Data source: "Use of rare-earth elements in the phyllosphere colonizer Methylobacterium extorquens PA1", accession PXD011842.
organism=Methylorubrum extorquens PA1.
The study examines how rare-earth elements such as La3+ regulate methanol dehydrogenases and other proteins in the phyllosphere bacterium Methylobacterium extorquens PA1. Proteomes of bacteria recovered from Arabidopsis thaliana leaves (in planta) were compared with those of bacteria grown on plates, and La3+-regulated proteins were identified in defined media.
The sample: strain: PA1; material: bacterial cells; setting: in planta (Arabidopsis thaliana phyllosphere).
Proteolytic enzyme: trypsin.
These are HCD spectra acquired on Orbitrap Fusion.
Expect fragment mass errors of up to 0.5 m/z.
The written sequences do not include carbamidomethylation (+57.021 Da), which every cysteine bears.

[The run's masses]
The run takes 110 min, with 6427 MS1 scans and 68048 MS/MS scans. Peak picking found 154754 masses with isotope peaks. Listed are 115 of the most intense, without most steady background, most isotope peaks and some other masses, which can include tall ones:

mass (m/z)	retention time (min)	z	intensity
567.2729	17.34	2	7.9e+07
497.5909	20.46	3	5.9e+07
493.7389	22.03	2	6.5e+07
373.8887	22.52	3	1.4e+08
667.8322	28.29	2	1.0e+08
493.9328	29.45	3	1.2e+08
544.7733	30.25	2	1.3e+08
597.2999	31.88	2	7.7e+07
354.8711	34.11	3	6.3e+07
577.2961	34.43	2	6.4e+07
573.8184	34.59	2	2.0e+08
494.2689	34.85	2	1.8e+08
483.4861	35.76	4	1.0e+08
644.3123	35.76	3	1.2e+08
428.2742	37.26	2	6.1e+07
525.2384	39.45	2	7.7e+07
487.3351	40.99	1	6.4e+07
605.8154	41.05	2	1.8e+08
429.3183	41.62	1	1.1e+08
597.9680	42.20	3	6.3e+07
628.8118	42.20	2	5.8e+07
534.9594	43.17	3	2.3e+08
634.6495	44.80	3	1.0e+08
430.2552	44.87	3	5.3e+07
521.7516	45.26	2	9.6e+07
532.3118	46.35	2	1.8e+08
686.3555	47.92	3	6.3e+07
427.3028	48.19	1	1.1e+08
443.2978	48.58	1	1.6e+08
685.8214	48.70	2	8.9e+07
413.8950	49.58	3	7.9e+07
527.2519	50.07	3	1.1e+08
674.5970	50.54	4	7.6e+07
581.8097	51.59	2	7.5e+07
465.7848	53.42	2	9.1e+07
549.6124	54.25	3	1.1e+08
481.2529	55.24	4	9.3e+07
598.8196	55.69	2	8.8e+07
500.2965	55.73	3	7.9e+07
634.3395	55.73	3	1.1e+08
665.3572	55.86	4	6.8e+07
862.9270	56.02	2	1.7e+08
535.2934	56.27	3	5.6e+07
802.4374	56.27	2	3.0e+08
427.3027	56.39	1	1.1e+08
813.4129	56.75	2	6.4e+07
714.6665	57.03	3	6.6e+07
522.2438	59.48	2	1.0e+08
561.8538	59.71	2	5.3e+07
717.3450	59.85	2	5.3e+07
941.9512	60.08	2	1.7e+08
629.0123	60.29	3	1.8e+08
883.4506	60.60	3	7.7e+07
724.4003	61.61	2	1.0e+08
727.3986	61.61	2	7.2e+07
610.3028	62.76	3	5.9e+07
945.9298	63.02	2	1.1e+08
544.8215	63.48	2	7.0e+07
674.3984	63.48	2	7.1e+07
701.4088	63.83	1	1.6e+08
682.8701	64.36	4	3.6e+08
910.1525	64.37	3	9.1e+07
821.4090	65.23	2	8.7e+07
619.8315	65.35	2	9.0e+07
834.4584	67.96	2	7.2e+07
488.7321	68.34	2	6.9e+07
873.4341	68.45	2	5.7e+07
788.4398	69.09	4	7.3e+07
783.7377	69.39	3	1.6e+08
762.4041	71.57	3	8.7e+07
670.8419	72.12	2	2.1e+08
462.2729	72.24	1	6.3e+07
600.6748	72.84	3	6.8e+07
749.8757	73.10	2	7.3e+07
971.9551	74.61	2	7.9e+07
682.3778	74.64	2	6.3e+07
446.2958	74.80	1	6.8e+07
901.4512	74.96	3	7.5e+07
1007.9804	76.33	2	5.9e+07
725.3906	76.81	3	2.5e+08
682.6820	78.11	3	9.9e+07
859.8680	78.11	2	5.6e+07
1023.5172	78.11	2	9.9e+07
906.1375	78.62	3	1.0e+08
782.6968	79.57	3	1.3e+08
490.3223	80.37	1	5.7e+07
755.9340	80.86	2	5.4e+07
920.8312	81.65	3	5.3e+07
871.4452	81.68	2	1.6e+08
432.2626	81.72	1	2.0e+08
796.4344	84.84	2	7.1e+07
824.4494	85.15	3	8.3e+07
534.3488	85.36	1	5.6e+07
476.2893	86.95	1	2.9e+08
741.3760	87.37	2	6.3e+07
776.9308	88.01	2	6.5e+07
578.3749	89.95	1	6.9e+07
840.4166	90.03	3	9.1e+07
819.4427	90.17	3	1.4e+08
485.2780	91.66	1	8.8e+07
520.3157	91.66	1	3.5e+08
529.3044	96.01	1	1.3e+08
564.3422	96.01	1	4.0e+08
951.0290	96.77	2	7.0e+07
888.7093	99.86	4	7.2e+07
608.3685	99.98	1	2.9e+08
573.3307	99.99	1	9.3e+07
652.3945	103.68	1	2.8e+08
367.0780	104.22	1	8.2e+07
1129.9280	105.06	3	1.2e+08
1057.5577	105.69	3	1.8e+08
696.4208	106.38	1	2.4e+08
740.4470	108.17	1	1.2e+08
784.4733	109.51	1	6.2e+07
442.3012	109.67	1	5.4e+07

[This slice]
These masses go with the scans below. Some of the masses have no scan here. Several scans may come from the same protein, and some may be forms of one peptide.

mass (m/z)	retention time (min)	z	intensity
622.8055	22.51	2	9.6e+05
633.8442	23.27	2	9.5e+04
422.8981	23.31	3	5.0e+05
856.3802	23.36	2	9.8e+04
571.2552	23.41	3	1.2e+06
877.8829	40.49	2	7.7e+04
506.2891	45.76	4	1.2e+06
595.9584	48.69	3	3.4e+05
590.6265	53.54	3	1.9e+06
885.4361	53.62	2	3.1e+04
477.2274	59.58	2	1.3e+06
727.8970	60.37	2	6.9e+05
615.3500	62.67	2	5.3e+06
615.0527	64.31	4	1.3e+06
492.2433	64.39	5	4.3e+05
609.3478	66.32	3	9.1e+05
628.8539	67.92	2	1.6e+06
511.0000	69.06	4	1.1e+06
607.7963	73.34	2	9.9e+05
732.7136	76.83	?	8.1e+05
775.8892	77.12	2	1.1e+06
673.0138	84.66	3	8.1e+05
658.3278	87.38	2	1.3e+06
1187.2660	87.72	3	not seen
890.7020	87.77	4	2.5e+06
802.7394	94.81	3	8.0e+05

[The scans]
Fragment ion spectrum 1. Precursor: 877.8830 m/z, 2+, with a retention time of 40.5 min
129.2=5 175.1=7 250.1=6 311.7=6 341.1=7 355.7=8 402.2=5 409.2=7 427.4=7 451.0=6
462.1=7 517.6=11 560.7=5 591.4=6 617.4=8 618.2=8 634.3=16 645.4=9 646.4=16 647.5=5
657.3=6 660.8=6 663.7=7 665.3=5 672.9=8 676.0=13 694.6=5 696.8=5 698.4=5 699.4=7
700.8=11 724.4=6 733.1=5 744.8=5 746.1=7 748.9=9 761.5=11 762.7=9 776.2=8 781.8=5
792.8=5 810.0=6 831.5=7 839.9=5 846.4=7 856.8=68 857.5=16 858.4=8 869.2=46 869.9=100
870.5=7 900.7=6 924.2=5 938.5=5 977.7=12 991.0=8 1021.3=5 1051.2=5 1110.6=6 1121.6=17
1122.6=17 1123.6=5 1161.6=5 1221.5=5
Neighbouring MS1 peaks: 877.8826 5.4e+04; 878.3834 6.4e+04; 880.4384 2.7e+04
Assigned peaks: y1 at 175.1, b3 at 462.1, y4 at 517.6, b5-NH3 at 617.4, b5 at 634.3, y5 at 646.4, y6 at 761.5, p-H2O++ at 869.2, y10 at 1121.6, b11-NH3 at 1221.5
Sequence: [Carbamyl]-FRDGDGTSDDEQITR (confidence 0.75)

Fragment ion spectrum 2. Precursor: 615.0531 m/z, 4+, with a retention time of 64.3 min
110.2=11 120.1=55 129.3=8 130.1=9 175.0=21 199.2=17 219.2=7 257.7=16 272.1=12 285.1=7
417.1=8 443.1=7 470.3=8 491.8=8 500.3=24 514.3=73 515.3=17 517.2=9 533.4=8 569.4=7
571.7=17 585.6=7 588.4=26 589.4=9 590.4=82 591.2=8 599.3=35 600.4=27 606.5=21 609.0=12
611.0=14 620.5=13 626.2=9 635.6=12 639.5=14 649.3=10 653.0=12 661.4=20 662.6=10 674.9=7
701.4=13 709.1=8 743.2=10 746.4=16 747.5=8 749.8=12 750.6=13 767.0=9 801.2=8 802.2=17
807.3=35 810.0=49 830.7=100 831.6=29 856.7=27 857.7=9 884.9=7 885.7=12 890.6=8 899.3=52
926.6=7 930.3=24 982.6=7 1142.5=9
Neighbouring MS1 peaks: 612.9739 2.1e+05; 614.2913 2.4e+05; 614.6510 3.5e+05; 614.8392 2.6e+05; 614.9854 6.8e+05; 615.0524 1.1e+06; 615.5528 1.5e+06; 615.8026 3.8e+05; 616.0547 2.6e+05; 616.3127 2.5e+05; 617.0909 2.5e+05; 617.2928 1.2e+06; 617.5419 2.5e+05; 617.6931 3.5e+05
Assigned peaks: immonium H at 110.2, immonium F at 120.1, y1 at 175.0, y4++ at 257.7, b2 at 272.1, y3 at 417.1, b4 at 500.3, y4 at 514.3, y4 isotope at 515.3, b5 at 599.3, y15+++ at 620.5, y5 at 661.4, y5 isotope at 662.6, b6 at 746.4, b6 isotope at 747.5, y12++ at 749.8, b13++ at 802.2, y13++ at 807.3, b14++ at 830.7, y14++ at 856.7, b15++ at 899.3, y8 at 926.6, y15++ at 930.3
Sequence: RDPMVFVDNDRWAGHFPLER (confidence 0.99)

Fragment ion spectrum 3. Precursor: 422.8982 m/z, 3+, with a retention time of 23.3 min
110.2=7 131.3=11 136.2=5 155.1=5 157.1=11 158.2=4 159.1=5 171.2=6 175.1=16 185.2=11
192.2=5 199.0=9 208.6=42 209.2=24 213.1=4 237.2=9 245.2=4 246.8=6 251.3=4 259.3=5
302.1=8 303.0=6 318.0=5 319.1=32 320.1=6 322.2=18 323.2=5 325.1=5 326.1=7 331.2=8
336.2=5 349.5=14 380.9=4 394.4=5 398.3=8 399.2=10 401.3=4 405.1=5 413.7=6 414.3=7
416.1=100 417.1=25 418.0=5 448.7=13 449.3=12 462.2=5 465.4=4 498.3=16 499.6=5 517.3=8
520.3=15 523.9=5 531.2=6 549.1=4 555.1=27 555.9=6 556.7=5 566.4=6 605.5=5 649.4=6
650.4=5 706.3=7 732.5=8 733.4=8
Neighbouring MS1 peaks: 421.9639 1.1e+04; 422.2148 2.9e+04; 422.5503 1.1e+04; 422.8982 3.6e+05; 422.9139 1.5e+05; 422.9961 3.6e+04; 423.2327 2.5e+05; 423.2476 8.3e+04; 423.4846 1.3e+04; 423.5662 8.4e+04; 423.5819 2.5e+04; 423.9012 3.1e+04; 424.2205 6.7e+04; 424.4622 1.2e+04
Assigned peaks: a2 or y1-H2O at 157.1, y1 at 175.1, b2 at 185.2, y4++ at 208.6, y3 at 319.1, b3 at 322.2, y4-NH3 or y11+++ at 399.2, y4 at 416.1, y4 isotope at 417.1, y5 at 517.3, b5 at 520.3, b6 at 649.4
Sequence: ALHVVETTPGSR (confidence 0.99)

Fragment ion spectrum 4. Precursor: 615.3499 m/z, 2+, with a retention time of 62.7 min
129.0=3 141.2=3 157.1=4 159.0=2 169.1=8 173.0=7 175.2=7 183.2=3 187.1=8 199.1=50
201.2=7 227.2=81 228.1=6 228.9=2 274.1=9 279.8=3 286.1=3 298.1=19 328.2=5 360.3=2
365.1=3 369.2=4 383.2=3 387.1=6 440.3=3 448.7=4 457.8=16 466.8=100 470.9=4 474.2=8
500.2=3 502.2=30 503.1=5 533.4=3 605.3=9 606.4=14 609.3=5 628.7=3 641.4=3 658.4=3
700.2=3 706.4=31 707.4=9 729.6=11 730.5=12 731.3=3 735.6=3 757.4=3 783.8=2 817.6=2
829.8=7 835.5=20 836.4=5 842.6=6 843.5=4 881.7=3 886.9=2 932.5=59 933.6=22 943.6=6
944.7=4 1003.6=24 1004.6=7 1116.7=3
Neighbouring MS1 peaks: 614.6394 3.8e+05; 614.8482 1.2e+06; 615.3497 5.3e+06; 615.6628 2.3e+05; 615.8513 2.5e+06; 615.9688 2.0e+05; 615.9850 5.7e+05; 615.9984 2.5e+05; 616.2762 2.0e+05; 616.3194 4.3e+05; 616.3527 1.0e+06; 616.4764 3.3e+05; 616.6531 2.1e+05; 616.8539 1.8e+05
Assigned peaks: y1-H2O at 157.1, y1 at 175.2, a2 at 199.1, b2 at 227.2, y2 at 274.1, b3 at 298.1, y3 at 387.1, y8-H2O++ at 457.8, y8++ at 466.8, y4 at 474.2, y9++ at 502.2, y5 at 605.3, p-H2O++ at 606.4, y6 at 706.4, y6 isotope at 707.4, y7 at 835.5, y7 isotope at 836.4, b8 at 843.5, y8 at 932.5, y8 isotope at 933.6, y9 at 1003.6, y9 isotope at 1004.6, y10 at 1116.7
Sequence: ILAPETMSLVR (confidence 0.99)

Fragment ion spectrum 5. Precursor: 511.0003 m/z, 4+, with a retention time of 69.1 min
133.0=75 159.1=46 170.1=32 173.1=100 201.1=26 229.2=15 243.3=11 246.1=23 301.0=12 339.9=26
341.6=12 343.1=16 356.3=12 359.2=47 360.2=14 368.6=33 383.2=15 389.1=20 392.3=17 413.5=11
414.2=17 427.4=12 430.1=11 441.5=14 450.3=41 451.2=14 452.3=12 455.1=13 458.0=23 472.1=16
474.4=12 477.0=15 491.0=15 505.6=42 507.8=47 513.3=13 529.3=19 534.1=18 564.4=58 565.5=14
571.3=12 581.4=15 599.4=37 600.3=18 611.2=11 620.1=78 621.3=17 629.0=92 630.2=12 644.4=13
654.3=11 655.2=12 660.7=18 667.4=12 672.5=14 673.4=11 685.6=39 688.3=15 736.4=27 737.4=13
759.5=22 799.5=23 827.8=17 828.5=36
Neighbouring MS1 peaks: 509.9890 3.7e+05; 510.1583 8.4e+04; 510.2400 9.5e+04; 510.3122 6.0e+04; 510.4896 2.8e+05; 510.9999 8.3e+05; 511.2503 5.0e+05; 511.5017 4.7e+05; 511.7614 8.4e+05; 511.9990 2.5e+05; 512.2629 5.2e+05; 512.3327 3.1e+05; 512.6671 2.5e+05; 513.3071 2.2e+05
Assigned peaks: immonium W at 159.1, a2 at 173.1, b2 at 201.1, y2-NH3 at 229.2, y2 at 246.1, a3 at 359.2, y3 at 383.2, y7++ at 450.3, b8++ at 458.0, y8++ at 507.8, y9++ at 564.4, y5 at 599.4, y5 isotope at 600.3, y10++ at 629.0, b11-H2O++ or a6 at 644.4, b6-H2O at 654.3, b6 at 672.5, y11++ at 685.6, y6 at 736.4, y6 isotope at 737.4, y13++ at 799.5
Sequence: TVWGDLIELDYHSEHAR (confidence 0.99)

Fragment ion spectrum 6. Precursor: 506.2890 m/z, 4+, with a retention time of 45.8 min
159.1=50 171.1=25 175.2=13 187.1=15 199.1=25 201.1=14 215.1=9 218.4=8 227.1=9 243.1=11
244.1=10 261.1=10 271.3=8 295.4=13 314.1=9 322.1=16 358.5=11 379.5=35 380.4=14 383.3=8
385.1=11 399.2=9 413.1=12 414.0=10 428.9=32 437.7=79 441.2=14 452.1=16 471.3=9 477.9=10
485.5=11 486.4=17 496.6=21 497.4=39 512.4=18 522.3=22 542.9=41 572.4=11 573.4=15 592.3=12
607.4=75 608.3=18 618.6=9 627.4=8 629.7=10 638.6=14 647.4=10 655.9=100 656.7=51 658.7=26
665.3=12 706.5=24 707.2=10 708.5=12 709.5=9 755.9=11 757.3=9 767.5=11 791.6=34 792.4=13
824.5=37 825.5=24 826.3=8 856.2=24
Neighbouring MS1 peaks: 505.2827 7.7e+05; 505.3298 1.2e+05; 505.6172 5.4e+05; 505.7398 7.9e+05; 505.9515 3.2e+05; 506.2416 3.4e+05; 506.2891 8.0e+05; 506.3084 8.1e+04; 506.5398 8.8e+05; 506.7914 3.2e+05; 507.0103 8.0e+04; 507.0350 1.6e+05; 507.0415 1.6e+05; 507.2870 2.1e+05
Assigned peaks: a2 at 171.1, y1 at 175.2, b2 at 199.1, y8++ at 428.9, y12+++ at 437.7, b4 at 441.2, y9++ at 486.4, b5 at 512.4, y10++ at 542.9, y11++ at 607.4, y12++ at 655.9, y13++ at 706.5, y14++ at 755.9, y15++ at 791.6, y16++ or y8 at 856.2
Sequence: VVIEAVTPEIDGGRSPVKR (confidence 0.99)

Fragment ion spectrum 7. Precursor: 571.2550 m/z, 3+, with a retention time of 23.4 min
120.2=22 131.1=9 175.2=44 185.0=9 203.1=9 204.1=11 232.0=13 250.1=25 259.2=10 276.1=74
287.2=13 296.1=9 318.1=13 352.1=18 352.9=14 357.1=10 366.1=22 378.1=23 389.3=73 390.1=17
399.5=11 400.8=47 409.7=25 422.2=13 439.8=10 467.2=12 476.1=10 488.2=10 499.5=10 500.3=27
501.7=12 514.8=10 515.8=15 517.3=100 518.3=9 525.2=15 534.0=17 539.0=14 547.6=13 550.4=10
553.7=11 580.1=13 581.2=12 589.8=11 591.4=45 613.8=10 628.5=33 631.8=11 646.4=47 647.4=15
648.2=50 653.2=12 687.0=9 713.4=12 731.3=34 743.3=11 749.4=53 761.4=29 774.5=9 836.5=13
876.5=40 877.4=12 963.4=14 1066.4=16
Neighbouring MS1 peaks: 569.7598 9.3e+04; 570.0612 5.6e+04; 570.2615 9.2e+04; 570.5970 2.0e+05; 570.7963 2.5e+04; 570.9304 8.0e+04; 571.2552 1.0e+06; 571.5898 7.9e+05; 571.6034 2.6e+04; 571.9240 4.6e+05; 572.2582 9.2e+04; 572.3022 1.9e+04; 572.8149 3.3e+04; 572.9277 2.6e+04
Assigned peaks: immonium F at 120.2, y1 at 175.2, y2-NH3 or y4++ at 259.2, y2 at 276.1, y3 at 389.3, y3 isotope at 390.1, b8-H2O++ at 409.7, b9-H2O++ at 467.2, b9++ or b4 at 476.1, y4-NH3 at 500.3, y4 at 517.3, y4 isotope at 518.3, b10++ at 534.0, b5 at 591.4, y5 at 646.4, b6 at 648.2, b7-H2O at 731.3, b7 at 749.4, y6 at 761.4, b8 at 836.5, y7 at 876.5, y7 isotope at 877.4, y8 at 963.4, b10 at 1066.4
Sequence: FRDGDGTSDDEQITR (confidence 0.99)

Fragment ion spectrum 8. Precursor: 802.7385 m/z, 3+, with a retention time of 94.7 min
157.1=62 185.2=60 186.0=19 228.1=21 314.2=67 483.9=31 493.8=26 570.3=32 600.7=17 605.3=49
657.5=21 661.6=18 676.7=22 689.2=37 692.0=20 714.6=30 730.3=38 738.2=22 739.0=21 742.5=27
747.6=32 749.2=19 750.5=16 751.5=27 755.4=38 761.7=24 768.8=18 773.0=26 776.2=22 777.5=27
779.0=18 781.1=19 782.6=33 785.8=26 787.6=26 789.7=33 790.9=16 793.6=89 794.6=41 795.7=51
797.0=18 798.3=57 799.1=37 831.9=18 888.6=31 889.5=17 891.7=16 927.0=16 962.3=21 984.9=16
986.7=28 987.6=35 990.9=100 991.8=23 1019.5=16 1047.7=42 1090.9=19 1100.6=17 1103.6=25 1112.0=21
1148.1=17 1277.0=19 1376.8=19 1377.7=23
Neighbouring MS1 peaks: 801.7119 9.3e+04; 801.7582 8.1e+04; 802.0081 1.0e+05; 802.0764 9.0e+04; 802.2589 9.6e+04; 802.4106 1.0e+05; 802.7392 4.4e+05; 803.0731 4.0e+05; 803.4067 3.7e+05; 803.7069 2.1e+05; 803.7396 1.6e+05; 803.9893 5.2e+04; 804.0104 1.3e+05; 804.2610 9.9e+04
Assigned peaks: a2 or y1-H2O at 157.1, b2 at 185.2, b3 at 314.2, y9++ at 493.8, y6 at 605.3, y12++ at 689.2, y13++ at 738.2, y7 at 742.5, b13-H2O++ at 750.5, p-H2O+++ at 797.0, y15++ at 888.6, y8 at 889.5, y16++ at 962.3, y17++ at 990.9, y10 at 1100.6, y19++ at 1112.0, y12 at 1376.8
Sequence: IAELGFNWVYLNPFHQTGGSR (confidence 0.99)

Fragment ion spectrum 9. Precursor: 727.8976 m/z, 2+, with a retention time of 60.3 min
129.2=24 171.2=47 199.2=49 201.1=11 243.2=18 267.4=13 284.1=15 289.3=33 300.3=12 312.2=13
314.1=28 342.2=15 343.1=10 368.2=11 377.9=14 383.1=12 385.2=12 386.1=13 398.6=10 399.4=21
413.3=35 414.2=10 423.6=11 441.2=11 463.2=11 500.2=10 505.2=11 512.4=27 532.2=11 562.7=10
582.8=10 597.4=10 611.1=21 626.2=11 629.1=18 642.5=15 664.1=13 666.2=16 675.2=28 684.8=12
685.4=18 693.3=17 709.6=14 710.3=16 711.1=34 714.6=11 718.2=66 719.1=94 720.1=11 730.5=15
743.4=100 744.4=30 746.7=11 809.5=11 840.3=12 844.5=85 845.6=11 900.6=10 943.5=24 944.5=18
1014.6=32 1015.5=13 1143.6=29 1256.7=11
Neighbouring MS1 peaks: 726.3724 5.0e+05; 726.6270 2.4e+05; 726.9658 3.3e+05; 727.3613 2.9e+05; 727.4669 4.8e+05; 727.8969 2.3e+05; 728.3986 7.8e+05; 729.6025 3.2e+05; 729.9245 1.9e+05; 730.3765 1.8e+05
Compared with scan 6, the neutral mass is about 567.35 Da lighter. Shared peaks include that scan's b2, b4 and b5.
Assigned peaks: a2 at 171.2, b2 at 199.2, y3 at 289.3, b3 at 312.2, a4 at 413.3, b4 at 441.2, b5 at 512.4, p-H2O++ at 719.1, y7 at 743.4, y7 isotope at 744.4, b8 at 809.5, y8 at 844.5, y8 isotope at 845.6, y9 at 943.5, y9 isotope at 944.5, y10 at 1014.6, y10 isotope at 1015.5, y11 at 1143.6, y12 at 1256.7
Sequence: VVIEAVTPEIDGGR (confidence 0.99)

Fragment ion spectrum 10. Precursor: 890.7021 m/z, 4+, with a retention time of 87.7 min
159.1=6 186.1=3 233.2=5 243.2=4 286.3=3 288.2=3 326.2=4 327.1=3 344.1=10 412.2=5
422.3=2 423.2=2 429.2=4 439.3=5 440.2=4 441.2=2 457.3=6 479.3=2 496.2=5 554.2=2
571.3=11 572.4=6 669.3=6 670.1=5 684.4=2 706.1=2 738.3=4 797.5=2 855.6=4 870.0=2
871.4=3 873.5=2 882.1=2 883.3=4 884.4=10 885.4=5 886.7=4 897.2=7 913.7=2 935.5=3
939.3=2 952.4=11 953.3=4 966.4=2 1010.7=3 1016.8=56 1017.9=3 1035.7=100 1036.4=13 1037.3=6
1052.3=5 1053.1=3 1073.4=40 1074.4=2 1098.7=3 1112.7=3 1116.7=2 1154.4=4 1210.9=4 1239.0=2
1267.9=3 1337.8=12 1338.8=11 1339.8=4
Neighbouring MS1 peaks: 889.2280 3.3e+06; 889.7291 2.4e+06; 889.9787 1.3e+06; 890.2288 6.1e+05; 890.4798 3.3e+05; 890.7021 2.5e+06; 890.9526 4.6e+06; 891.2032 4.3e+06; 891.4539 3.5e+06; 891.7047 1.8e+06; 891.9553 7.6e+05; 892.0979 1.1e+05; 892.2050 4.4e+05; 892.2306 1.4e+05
Assigned peaks: b2 at 159.1, y5++ at 286.3, y2 at 288.2, b4-H2O at 326.2, b4 at 344.1, b5-H2O at 439.3, b6-H2O at 496.2, y5 at 571.3, y13++ at 669.3, y6 at 684.4, y7 at 797.5, b9 at 873.5, y18++ at 952.4, y19++ at 1016.8, y30+++ at 1073.4, y10 at 1112.7, y13 at 1337.8, y13 isotope at 1338.8
Sequence: TGGQLGPFDDRTPDAEPIAFHPGASIDLLPGELR (confidence 0.99)

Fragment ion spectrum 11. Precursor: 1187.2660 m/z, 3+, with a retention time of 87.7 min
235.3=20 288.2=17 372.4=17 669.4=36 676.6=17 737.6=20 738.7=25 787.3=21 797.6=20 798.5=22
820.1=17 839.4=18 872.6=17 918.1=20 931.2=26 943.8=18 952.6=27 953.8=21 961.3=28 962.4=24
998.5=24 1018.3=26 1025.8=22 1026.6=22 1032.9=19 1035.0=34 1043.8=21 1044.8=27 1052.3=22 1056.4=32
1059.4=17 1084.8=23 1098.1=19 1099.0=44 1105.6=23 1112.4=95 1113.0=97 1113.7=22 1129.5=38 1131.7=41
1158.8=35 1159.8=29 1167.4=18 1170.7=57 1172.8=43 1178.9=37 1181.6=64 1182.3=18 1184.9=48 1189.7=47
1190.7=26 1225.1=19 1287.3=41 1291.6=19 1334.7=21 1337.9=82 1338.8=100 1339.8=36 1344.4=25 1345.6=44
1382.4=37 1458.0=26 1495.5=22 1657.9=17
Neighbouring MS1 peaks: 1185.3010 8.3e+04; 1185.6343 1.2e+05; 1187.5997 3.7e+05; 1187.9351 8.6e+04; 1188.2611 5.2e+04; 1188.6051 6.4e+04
The same neutral mass as scan 10, at another charge and at about the same time. Recurring here: scan 10's y2, y7, y13 and y13++.
Assigned peaks: y2 at 288.2, y13++ at 669.4, y7 at 797.6, b19-H2O++ at 961.3, y9 at 1025.8, y20++ at 1052.3, b21++ at 1112.4, b33+++ at 1129.5, p-H2O+++ at 1181.6, b24++ at 1225.1, y13 at 1337.9, y25++ at 1344.4, b27++ at 1382.4, b14 or y14-NH3 at 1458.0, b29++ at 1495.5, b16 at 1657.9
Sequence: TGGQLGPFDDRTPDAEPIAFHPGASIDLLPGELR (confidence 0.90)

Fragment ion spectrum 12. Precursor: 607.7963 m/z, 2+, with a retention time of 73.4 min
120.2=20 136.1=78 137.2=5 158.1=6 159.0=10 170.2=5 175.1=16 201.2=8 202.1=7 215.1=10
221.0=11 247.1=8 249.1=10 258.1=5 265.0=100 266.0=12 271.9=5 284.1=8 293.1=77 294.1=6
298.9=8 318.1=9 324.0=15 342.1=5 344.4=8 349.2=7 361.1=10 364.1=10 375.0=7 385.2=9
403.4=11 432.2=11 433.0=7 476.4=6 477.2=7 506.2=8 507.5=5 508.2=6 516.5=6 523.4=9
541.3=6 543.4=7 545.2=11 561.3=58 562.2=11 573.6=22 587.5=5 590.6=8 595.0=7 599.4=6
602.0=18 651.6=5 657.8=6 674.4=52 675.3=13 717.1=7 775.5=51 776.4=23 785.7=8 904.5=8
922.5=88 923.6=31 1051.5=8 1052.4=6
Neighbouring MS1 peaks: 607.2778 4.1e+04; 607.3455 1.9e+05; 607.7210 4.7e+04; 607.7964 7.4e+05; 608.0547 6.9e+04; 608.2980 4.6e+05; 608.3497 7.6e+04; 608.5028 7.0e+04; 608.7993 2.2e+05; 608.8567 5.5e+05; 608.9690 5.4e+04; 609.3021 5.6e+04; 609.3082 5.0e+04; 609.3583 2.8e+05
Assigned peaks: immonium F at 120.2, y1-NH3 at 158.1, immonium W at 159.0, y1 at 175.1, a2 at 265.0, b2 at 293.1, y2 at 361.1, y3 at 432.2, b4 at 541.3, y4 at 561.3, y4 isotope at 562.2, y5 at 674.4, y5 isotope at 675.3, y6 at 775.5, y6 isotope at 776.4, y7-H2O at 904.5, y7 at 922.5, y7 isotope at 923.6, y8 at 1051.5, y8 isotope at 1052.4
Sequence: YEFTIEAWR (confidence 0.99)

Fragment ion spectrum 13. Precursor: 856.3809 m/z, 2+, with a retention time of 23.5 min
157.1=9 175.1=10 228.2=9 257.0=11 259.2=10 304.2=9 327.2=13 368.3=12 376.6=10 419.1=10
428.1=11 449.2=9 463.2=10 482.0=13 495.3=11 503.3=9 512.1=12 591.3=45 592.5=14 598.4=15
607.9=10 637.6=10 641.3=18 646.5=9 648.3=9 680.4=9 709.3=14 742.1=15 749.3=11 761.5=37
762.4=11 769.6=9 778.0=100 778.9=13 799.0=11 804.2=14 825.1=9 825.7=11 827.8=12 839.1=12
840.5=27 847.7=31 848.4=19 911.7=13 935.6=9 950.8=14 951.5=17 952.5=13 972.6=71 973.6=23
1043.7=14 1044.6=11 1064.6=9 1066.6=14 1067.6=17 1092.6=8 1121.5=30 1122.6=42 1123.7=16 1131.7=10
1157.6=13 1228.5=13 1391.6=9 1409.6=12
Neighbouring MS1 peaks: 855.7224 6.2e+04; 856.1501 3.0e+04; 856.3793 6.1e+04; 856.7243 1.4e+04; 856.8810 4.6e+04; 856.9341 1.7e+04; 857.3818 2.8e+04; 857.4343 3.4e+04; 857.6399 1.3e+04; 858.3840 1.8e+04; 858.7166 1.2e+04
The same neutral mass as scan 7, in a different charge state and at about the same time. Shared peaks include scan 7's b5, b6, b7, b10, y1, y5 and y6.
Assigned peaks: y1 at 175.1, y2-NH3 at 259.2, b2 at 304.2, b3 at 419.1, b5 at 591.3, b5 isotope at 592.5, y5 at 646.5, b6 at 648.3, b7 at 749.3, y6 at 761.5, y6 isotope at 762.4, b14++ at 769.6, p-H2O++ at 847.7, b9 at 951.5, b9 isotope at 952.5, y9 at 1064.6, b10 at 1066.6, y10 at 1121.5, y13-NH3 at 1391.6
Sequence: FRDGDGTSDDEQITR (confidence 0.99)

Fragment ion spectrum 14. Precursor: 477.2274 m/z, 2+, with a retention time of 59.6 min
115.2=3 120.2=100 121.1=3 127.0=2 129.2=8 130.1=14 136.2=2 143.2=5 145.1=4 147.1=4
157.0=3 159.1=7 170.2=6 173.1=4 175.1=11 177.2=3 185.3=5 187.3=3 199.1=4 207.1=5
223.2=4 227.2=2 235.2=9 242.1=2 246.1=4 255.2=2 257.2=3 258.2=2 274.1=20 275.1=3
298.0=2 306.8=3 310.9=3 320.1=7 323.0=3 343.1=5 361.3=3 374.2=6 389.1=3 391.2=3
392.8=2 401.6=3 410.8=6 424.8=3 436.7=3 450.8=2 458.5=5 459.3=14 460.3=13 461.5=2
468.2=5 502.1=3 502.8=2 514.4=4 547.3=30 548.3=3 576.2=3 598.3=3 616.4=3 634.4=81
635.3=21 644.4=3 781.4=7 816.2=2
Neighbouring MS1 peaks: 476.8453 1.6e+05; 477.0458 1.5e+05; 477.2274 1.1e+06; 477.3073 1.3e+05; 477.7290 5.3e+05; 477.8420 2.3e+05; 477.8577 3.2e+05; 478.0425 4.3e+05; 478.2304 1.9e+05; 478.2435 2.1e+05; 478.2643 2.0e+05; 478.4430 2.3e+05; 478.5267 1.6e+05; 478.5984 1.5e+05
Assigned peaks: immonium F at 120.2, a2 at 145.1, immonium W at 159.1, b2 at 173.1, y1 at 175.1, y2-NH3 at 257.2, y2 at 274.1, b3 at 320.1, b4-H2O at 389.1, y3 at 460.3, y4 at 547.3, y4 isotope at 548.3, y5-H2O at 616.4, y5 at 634.4, y5 isotope at 635.3, y6 at 781.4
Sequence: DGFSSWVR (confidence 0.99)

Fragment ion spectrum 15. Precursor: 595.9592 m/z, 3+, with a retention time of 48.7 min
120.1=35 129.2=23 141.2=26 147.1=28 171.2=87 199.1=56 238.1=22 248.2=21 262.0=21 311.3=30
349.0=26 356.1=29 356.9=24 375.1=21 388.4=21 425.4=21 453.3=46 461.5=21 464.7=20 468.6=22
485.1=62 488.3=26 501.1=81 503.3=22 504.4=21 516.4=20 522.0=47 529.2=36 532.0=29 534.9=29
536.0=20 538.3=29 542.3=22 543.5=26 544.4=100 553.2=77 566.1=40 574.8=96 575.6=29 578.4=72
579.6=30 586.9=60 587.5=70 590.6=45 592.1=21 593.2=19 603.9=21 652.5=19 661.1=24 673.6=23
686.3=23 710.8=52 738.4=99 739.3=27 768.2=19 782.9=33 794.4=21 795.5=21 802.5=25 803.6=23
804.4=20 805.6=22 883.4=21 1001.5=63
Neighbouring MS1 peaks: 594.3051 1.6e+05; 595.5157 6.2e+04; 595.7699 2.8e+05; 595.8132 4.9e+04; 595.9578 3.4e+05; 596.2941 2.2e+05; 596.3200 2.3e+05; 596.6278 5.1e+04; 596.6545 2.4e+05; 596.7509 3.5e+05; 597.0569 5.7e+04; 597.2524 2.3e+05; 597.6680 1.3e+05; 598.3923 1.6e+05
Assigned peaks: immonium F at 120.1, a2 at 171.2, b2 at 199.1, y2 at 262.0, y6++ at 388.4, y8++ at 501.1, y9++ at 574.8, y5 at 661.1, y12++ at 710.8, y14++ at 794.4, y8 at 1001.5
Sequence: VVAPSIAFPENHDM[Oxidation]SR (confidence 0.90)

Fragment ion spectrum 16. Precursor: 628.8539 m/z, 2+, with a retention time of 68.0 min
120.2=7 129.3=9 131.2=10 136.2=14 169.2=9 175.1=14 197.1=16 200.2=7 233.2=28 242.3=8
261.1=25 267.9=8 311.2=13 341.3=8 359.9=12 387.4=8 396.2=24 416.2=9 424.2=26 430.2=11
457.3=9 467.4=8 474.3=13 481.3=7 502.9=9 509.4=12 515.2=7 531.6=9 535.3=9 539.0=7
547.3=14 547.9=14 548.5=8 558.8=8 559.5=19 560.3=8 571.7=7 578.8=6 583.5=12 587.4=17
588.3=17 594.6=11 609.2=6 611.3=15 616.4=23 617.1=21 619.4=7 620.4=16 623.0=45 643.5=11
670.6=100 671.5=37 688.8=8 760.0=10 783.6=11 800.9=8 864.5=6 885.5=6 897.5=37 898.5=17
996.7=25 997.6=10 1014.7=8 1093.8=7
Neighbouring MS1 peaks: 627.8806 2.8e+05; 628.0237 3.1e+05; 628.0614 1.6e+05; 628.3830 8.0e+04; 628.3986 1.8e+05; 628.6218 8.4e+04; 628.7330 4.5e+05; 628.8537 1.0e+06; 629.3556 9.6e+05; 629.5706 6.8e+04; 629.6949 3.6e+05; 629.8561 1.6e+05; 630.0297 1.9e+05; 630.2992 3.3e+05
Assigned peaks: y1 at 175.1, a2 at 233.2, b2 at 261.1, b4-NH3 or y4-NH3 at 457.3, b4 or y4 at 474.3, b5 at 587.4, y6 at 670.6, y6 isotope at 671.5, y7 or b7 at 783.6, y8 at 897.5, y8 isotope at 898.5, y9 at 996.7, y9 isotope at 997.6, y10 at 1093.8
Sequence: YPVNIPVIADR (confidence 0.99)

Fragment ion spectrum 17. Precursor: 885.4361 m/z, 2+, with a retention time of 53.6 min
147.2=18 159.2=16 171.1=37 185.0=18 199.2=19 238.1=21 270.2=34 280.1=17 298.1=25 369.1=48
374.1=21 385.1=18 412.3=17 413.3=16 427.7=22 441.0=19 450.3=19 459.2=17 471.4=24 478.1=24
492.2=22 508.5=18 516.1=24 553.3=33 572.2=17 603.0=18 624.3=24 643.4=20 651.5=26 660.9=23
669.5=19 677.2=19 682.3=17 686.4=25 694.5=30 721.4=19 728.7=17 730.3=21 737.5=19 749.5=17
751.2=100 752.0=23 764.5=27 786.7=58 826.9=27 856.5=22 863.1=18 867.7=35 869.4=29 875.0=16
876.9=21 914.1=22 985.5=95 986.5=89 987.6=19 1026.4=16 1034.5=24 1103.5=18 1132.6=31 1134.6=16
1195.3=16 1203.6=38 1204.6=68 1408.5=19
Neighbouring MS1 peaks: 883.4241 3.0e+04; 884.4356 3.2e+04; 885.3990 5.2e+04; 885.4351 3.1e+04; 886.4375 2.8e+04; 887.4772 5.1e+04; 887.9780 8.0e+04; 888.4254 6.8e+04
Against scan 15, the neutral mass is about 16.00 Da lighter. Shared peaks include scan 15's b2. Moved by the same mass, divided by the ion's charge: scan 15's y8 to 985.5, y14++ to 786.7.
Assigned peaks: a2 at 171.1, b2 at 199.2, b3 at 270.2, y4 at 508.5, y13++ at 751.2, y14++ at 786.7, y8 at 985.5, y9 at 1132.6, y10 at 1203.6
Sequence: VVAPSIAFPENHDMSR (confidence 0.90)

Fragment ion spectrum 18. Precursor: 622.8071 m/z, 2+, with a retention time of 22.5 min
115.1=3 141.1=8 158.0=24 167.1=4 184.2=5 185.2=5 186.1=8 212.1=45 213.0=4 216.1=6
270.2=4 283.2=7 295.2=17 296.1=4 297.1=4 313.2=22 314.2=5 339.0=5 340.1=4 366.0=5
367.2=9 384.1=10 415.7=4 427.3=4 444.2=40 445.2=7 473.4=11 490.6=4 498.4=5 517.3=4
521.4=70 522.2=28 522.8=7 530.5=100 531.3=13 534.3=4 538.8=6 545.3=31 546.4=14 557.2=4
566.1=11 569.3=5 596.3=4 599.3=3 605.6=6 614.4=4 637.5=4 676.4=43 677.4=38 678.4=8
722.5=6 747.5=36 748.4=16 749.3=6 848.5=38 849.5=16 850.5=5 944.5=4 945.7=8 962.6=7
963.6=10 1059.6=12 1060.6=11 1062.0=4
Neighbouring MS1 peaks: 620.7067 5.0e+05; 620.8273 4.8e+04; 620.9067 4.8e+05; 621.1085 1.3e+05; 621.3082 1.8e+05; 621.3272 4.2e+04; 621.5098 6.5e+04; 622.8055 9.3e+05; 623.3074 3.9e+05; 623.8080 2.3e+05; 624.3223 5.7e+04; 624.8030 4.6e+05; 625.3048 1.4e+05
Assigned peaks: a2 or y1-NH3 at 158.0, b2 at 186.1, b3 at 283.2, y4-NH3 at 427.3, y4 at 444.2, y4 isotope at 445.2, y10-H2O++ at 521.4, y10++ at 530.5, y5 at 545.3, y5 isotope at 546.4, y11++ at 566.1, b6 at 569.3, y6 at 676.4, y7 at 747.5, y7 isotope at 748.4, y8 at 848.5, y8 isotope at 849.5, y9-H2O at 944.5, y9 at 962.6, y10 at 1059.6
Sequence: NAPNTAMTPATR (confidence 0.99)

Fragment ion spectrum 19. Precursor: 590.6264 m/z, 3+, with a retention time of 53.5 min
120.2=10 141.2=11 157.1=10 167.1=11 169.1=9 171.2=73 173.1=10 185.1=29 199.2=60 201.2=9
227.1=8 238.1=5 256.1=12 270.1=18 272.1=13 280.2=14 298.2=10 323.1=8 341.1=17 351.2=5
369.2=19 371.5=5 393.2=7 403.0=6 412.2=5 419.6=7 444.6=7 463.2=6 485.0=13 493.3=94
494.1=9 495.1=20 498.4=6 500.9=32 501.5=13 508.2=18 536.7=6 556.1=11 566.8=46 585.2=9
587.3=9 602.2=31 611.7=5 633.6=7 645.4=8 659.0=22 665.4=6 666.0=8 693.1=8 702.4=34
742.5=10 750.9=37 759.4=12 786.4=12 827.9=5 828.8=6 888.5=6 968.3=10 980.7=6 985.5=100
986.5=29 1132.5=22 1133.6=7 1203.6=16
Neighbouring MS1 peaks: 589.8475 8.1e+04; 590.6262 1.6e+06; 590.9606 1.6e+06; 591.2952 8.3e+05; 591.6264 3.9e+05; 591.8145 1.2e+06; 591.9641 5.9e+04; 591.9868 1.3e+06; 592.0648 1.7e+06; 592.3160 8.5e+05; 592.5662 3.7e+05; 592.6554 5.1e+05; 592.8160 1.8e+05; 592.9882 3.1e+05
The same neutral mass as scan 17, at another charge and at about the same time. The peaks in common include scan 17's b2, b3, y4, y8, y9, y10, y13++ and y14++.
Assigned peaks: immonium F at 120.2, y1-H2O at 157.1, a2 at 171.2, b2 at 199.2, b3 at 270.1, y3 at 393.2, y8++ at 493.3, y13+++ at 500.9, y4 at 508.2, y9++ at 566.8, y10++ at 602.2, y5 at 645.4, y11++ at 659.0, y12++ at 702.4, y13++ at 750.9, y6 at 759.4, y14++ at 786.4, y7 at 888.5, y8 at 985.5, y8 isotope at 986.5, y9 at 1132.5, y9 isotope at 1133.6, y10 at 1203.6
Sequence: VVAPSIAFPENHDMSR (confidence 0.99)

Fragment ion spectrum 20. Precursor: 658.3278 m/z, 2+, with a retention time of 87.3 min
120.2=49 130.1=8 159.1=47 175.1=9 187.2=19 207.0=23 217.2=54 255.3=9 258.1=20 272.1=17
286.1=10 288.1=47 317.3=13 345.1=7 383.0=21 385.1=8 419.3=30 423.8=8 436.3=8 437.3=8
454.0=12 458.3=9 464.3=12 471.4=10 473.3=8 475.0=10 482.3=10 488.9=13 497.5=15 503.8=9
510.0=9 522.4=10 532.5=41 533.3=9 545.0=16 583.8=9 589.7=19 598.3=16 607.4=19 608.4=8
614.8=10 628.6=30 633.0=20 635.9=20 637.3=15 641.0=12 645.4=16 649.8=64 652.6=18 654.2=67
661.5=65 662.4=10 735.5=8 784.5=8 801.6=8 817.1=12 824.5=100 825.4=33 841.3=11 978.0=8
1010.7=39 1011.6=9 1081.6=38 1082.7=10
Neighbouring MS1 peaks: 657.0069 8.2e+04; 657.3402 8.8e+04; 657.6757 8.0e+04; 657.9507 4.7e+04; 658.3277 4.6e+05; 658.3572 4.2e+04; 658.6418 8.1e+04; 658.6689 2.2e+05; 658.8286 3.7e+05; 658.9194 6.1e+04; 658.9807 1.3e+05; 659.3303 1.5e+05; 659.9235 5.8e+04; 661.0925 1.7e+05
Assigned peaks: immonium W at 159.1, y1 at 175.1, a2 at 207.0, b2-H2O at 217.2, y2-NH3 at 255.3, y2 at 272.1, b3-H2O at 288.1, y3 at 419.3, a4 at 464.3, y4 at 532.5, y4 isotope at 533.3, b5-H2O at 637.3, p-H2O++ at 649.8, y5 at 661.5, y5 isotope at 662.4, b6 at 784.5, y6 at 824.5, y6 isotope at 825.4, y7 at 1010.7, y7 isotope at 1011.6, y8 at 1081.6, y8 isotope at 1082.7
Sequence: FSAWYEIFPR (confidence 0.99)

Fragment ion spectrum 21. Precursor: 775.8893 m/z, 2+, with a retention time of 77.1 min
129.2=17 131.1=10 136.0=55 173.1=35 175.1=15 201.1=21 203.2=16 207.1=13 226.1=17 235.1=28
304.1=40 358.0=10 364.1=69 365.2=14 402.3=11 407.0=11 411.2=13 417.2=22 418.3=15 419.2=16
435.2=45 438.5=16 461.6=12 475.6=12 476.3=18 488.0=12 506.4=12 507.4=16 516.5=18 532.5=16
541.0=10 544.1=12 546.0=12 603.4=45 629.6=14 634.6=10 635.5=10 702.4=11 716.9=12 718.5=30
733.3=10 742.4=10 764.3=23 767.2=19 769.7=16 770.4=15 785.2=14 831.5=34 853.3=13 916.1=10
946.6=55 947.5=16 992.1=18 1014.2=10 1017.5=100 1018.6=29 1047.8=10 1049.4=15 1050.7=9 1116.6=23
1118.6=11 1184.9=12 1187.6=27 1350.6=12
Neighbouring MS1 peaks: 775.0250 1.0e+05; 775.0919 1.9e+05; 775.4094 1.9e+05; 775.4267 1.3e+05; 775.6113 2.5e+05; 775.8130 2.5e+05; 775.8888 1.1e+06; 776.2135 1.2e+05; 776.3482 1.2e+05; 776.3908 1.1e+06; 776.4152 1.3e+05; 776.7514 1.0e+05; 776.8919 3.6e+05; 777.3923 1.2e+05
Assigned peaks: immonium Y at 136.0, a2 at 173.1, y1 at 175.1, b2 at 201.1, y2 at 304.1, b3 at 364.1, b3 isotope at 365.2, y3-NH3 at 402.3, b4-H2O at 417.2, y3 at 419.2, b4 at 435.2, a5 at 506.4, y4 at 532.5, y5 at 603.4, b7-H2O at 702.4, y6 at 718.5, p-H2O++ at 767.2, y7 at 831.5, y8 at 946.6, y8 isotope at 947.5, y9 at 1017.5, y9 isotope at 1018.6, y10 at 1116.6, y11 at 1187.6, y12 at 1350.6
Sequence: SLYAVADLDALDER (confidence 0.99)

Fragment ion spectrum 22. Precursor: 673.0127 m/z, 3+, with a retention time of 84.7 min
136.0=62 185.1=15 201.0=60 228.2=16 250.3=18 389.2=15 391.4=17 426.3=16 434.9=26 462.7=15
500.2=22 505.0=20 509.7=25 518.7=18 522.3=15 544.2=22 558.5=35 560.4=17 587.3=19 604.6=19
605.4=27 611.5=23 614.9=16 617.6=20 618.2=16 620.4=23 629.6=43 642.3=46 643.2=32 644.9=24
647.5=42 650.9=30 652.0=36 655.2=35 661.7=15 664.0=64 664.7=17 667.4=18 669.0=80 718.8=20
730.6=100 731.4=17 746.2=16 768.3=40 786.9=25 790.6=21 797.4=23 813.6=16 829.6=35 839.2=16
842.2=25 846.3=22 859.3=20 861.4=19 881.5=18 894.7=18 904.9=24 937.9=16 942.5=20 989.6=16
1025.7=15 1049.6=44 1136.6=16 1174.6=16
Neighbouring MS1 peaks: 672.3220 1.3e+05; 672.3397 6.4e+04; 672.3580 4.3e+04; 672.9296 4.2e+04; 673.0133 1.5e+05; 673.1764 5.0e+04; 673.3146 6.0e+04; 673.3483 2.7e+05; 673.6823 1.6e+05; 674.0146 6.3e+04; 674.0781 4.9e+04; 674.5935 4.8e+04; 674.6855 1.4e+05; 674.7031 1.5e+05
Assigned peaks: immonium Y at 136.0, b5-H2O at 522.3, y5 at 558.5, y6-H2O at 611.5, y6 at 629.6, p-H2O+++ at 667.4, y7 at 730.6, y7 isotope at 731.4, b7 or y15++ at 768.3, b15++ at 786.9, y8 at 829.6, b8 at 881.5, b10 at 1025.7, y10 at 1049.6, y11 at 1136.6
Sequence: EHDTGIDISGYVTAINALK (confidence 0.99)

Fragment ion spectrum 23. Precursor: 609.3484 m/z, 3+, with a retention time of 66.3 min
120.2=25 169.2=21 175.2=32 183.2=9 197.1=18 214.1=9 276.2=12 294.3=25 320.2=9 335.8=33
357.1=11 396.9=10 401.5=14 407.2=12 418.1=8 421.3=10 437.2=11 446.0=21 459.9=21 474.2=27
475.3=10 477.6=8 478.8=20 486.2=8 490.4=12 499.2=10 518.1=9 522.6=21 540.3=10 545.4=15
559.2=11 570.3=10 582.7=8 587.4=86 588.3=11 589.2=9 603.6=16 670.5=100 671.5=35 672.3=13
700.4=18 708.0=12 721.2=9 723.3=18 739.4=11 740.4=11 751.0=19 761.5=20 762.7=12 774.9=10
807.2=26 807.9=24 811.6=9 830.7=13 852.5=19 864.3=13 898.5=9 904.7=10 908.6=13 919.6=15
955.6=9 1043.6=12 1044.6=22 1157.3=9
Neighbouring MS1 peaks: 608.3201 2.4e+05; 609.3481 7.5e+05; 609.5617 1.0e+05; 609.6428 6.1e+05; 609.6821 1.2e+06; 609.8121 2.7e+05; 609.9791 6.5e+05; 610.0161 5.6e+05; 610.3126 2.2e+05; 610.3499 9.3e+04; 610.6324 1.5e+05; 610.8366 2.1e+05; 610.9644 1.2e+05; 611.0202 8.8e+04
Relative to scan 16, the neutral mass is about 569.33 Da heavier. Recurring here: scan 16's y1 and y6. Moved by the same mass: scan 16's b2 to 830.7 (b7 here).
Assigned peaks: y1 at 175.2, b2-NH3 at 197.1, b2 at 214.1, y6++ at 335.8, y4 at 474.2, y4 isotope at 475.3, y9++ at 499.2, b9++ at 522.6, b5 at 570.3, p-H2O+++ at 603.6, y6 at 670.5, y6 isotope at 671.5, y14++ at 807.2, b7 at 830.7, y15++ at 864.3, b9 at 1043.6
Sequence: VNLSRYPVNIPVIADR (confidence 0.99)

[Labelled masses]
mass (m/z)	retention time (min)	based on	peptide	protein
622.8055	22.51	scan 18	NAPNTAMTPATR	glgE
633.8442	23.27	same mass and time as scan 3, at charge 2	ALHVVETTPGSR	glgE
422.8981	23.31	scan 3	ALHVVETTPGSR	glgE
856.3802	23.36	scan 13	FRDGDGTSDDEQITR	glgE
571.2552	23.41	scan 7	FRDGDGTSDDEQITR	glgE
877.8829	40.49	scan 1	[Carbamyl]-FRDGDGTSDDEQITR (uncertain)	glgE, if the peptide is right
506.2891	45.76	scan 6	VVIEAVTPEIDGGRSPVKR	glgE
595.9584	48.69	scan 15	VVAPSIAFPENHDM[Oxidation]SR	glgE
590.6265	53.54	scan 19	VVAPSIAFPENHDMSR	glgE
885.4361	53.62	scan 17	VVAPSIAFPENHDMSR	glgE
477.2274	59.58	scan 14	DGFSSWVR	glgE
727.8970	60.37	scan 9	VVIEAVTPEIDGGR	glgE
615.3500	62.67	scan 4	ILAPETMSLVR	glgE
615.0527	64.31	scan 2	RDPMVFVDNDRWAGHFPLER	glgE
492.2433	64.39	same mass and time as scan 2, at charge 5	RDPMVFVDNDRWAGHFPLER	glgE
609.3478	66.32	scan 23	VNLSRYPVNIPVIADR	glgE
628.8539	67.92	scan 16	YPVNIPVIADR	glgE
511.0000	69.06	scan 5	TVWGDLIELDYHSEHAR	glgE
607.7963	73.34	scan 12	YEFTIEAWR	glgE
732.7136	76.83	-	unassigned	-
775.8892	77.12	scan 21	SLYAVADLDALDER	glgE
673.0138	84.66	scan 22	EHDTGIDISGYVTAINALK	glgE
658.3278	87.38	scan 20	FSAWYEIFPR	glgE
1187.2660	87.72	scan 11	TGGQLGPFDDRTPDAEPIAFHPGASIDLLPGELR	glgE
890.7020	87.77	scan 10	TGGQLGPFDDRTPDAEPIAFHPGASIDLLPGELR	glgE
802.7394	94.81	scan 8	IAELGFNWVYLNPFHQTGGSR	glgE

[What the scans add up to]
- Scans 2, 3, 4, 5, 6, 7, 8, 9, 10, 11, 12, 13, 14, 15, 16, 17, 18, 19, 20, 21, 22 and 23: 18 peptides of Alpha-1,4-glucan:maltose-1-phosphate maltosyltransferase (glgE, B7KQL4, Methylorubrum extorquens). These scans cover residues 2-13, 55-104, 162-178, 275-290, 333-363, 425-458, 482-500, 536-555, 559-575, 634-644, 650-665 and 670-679 of its 1124 residues. Scan 1 may belong here too.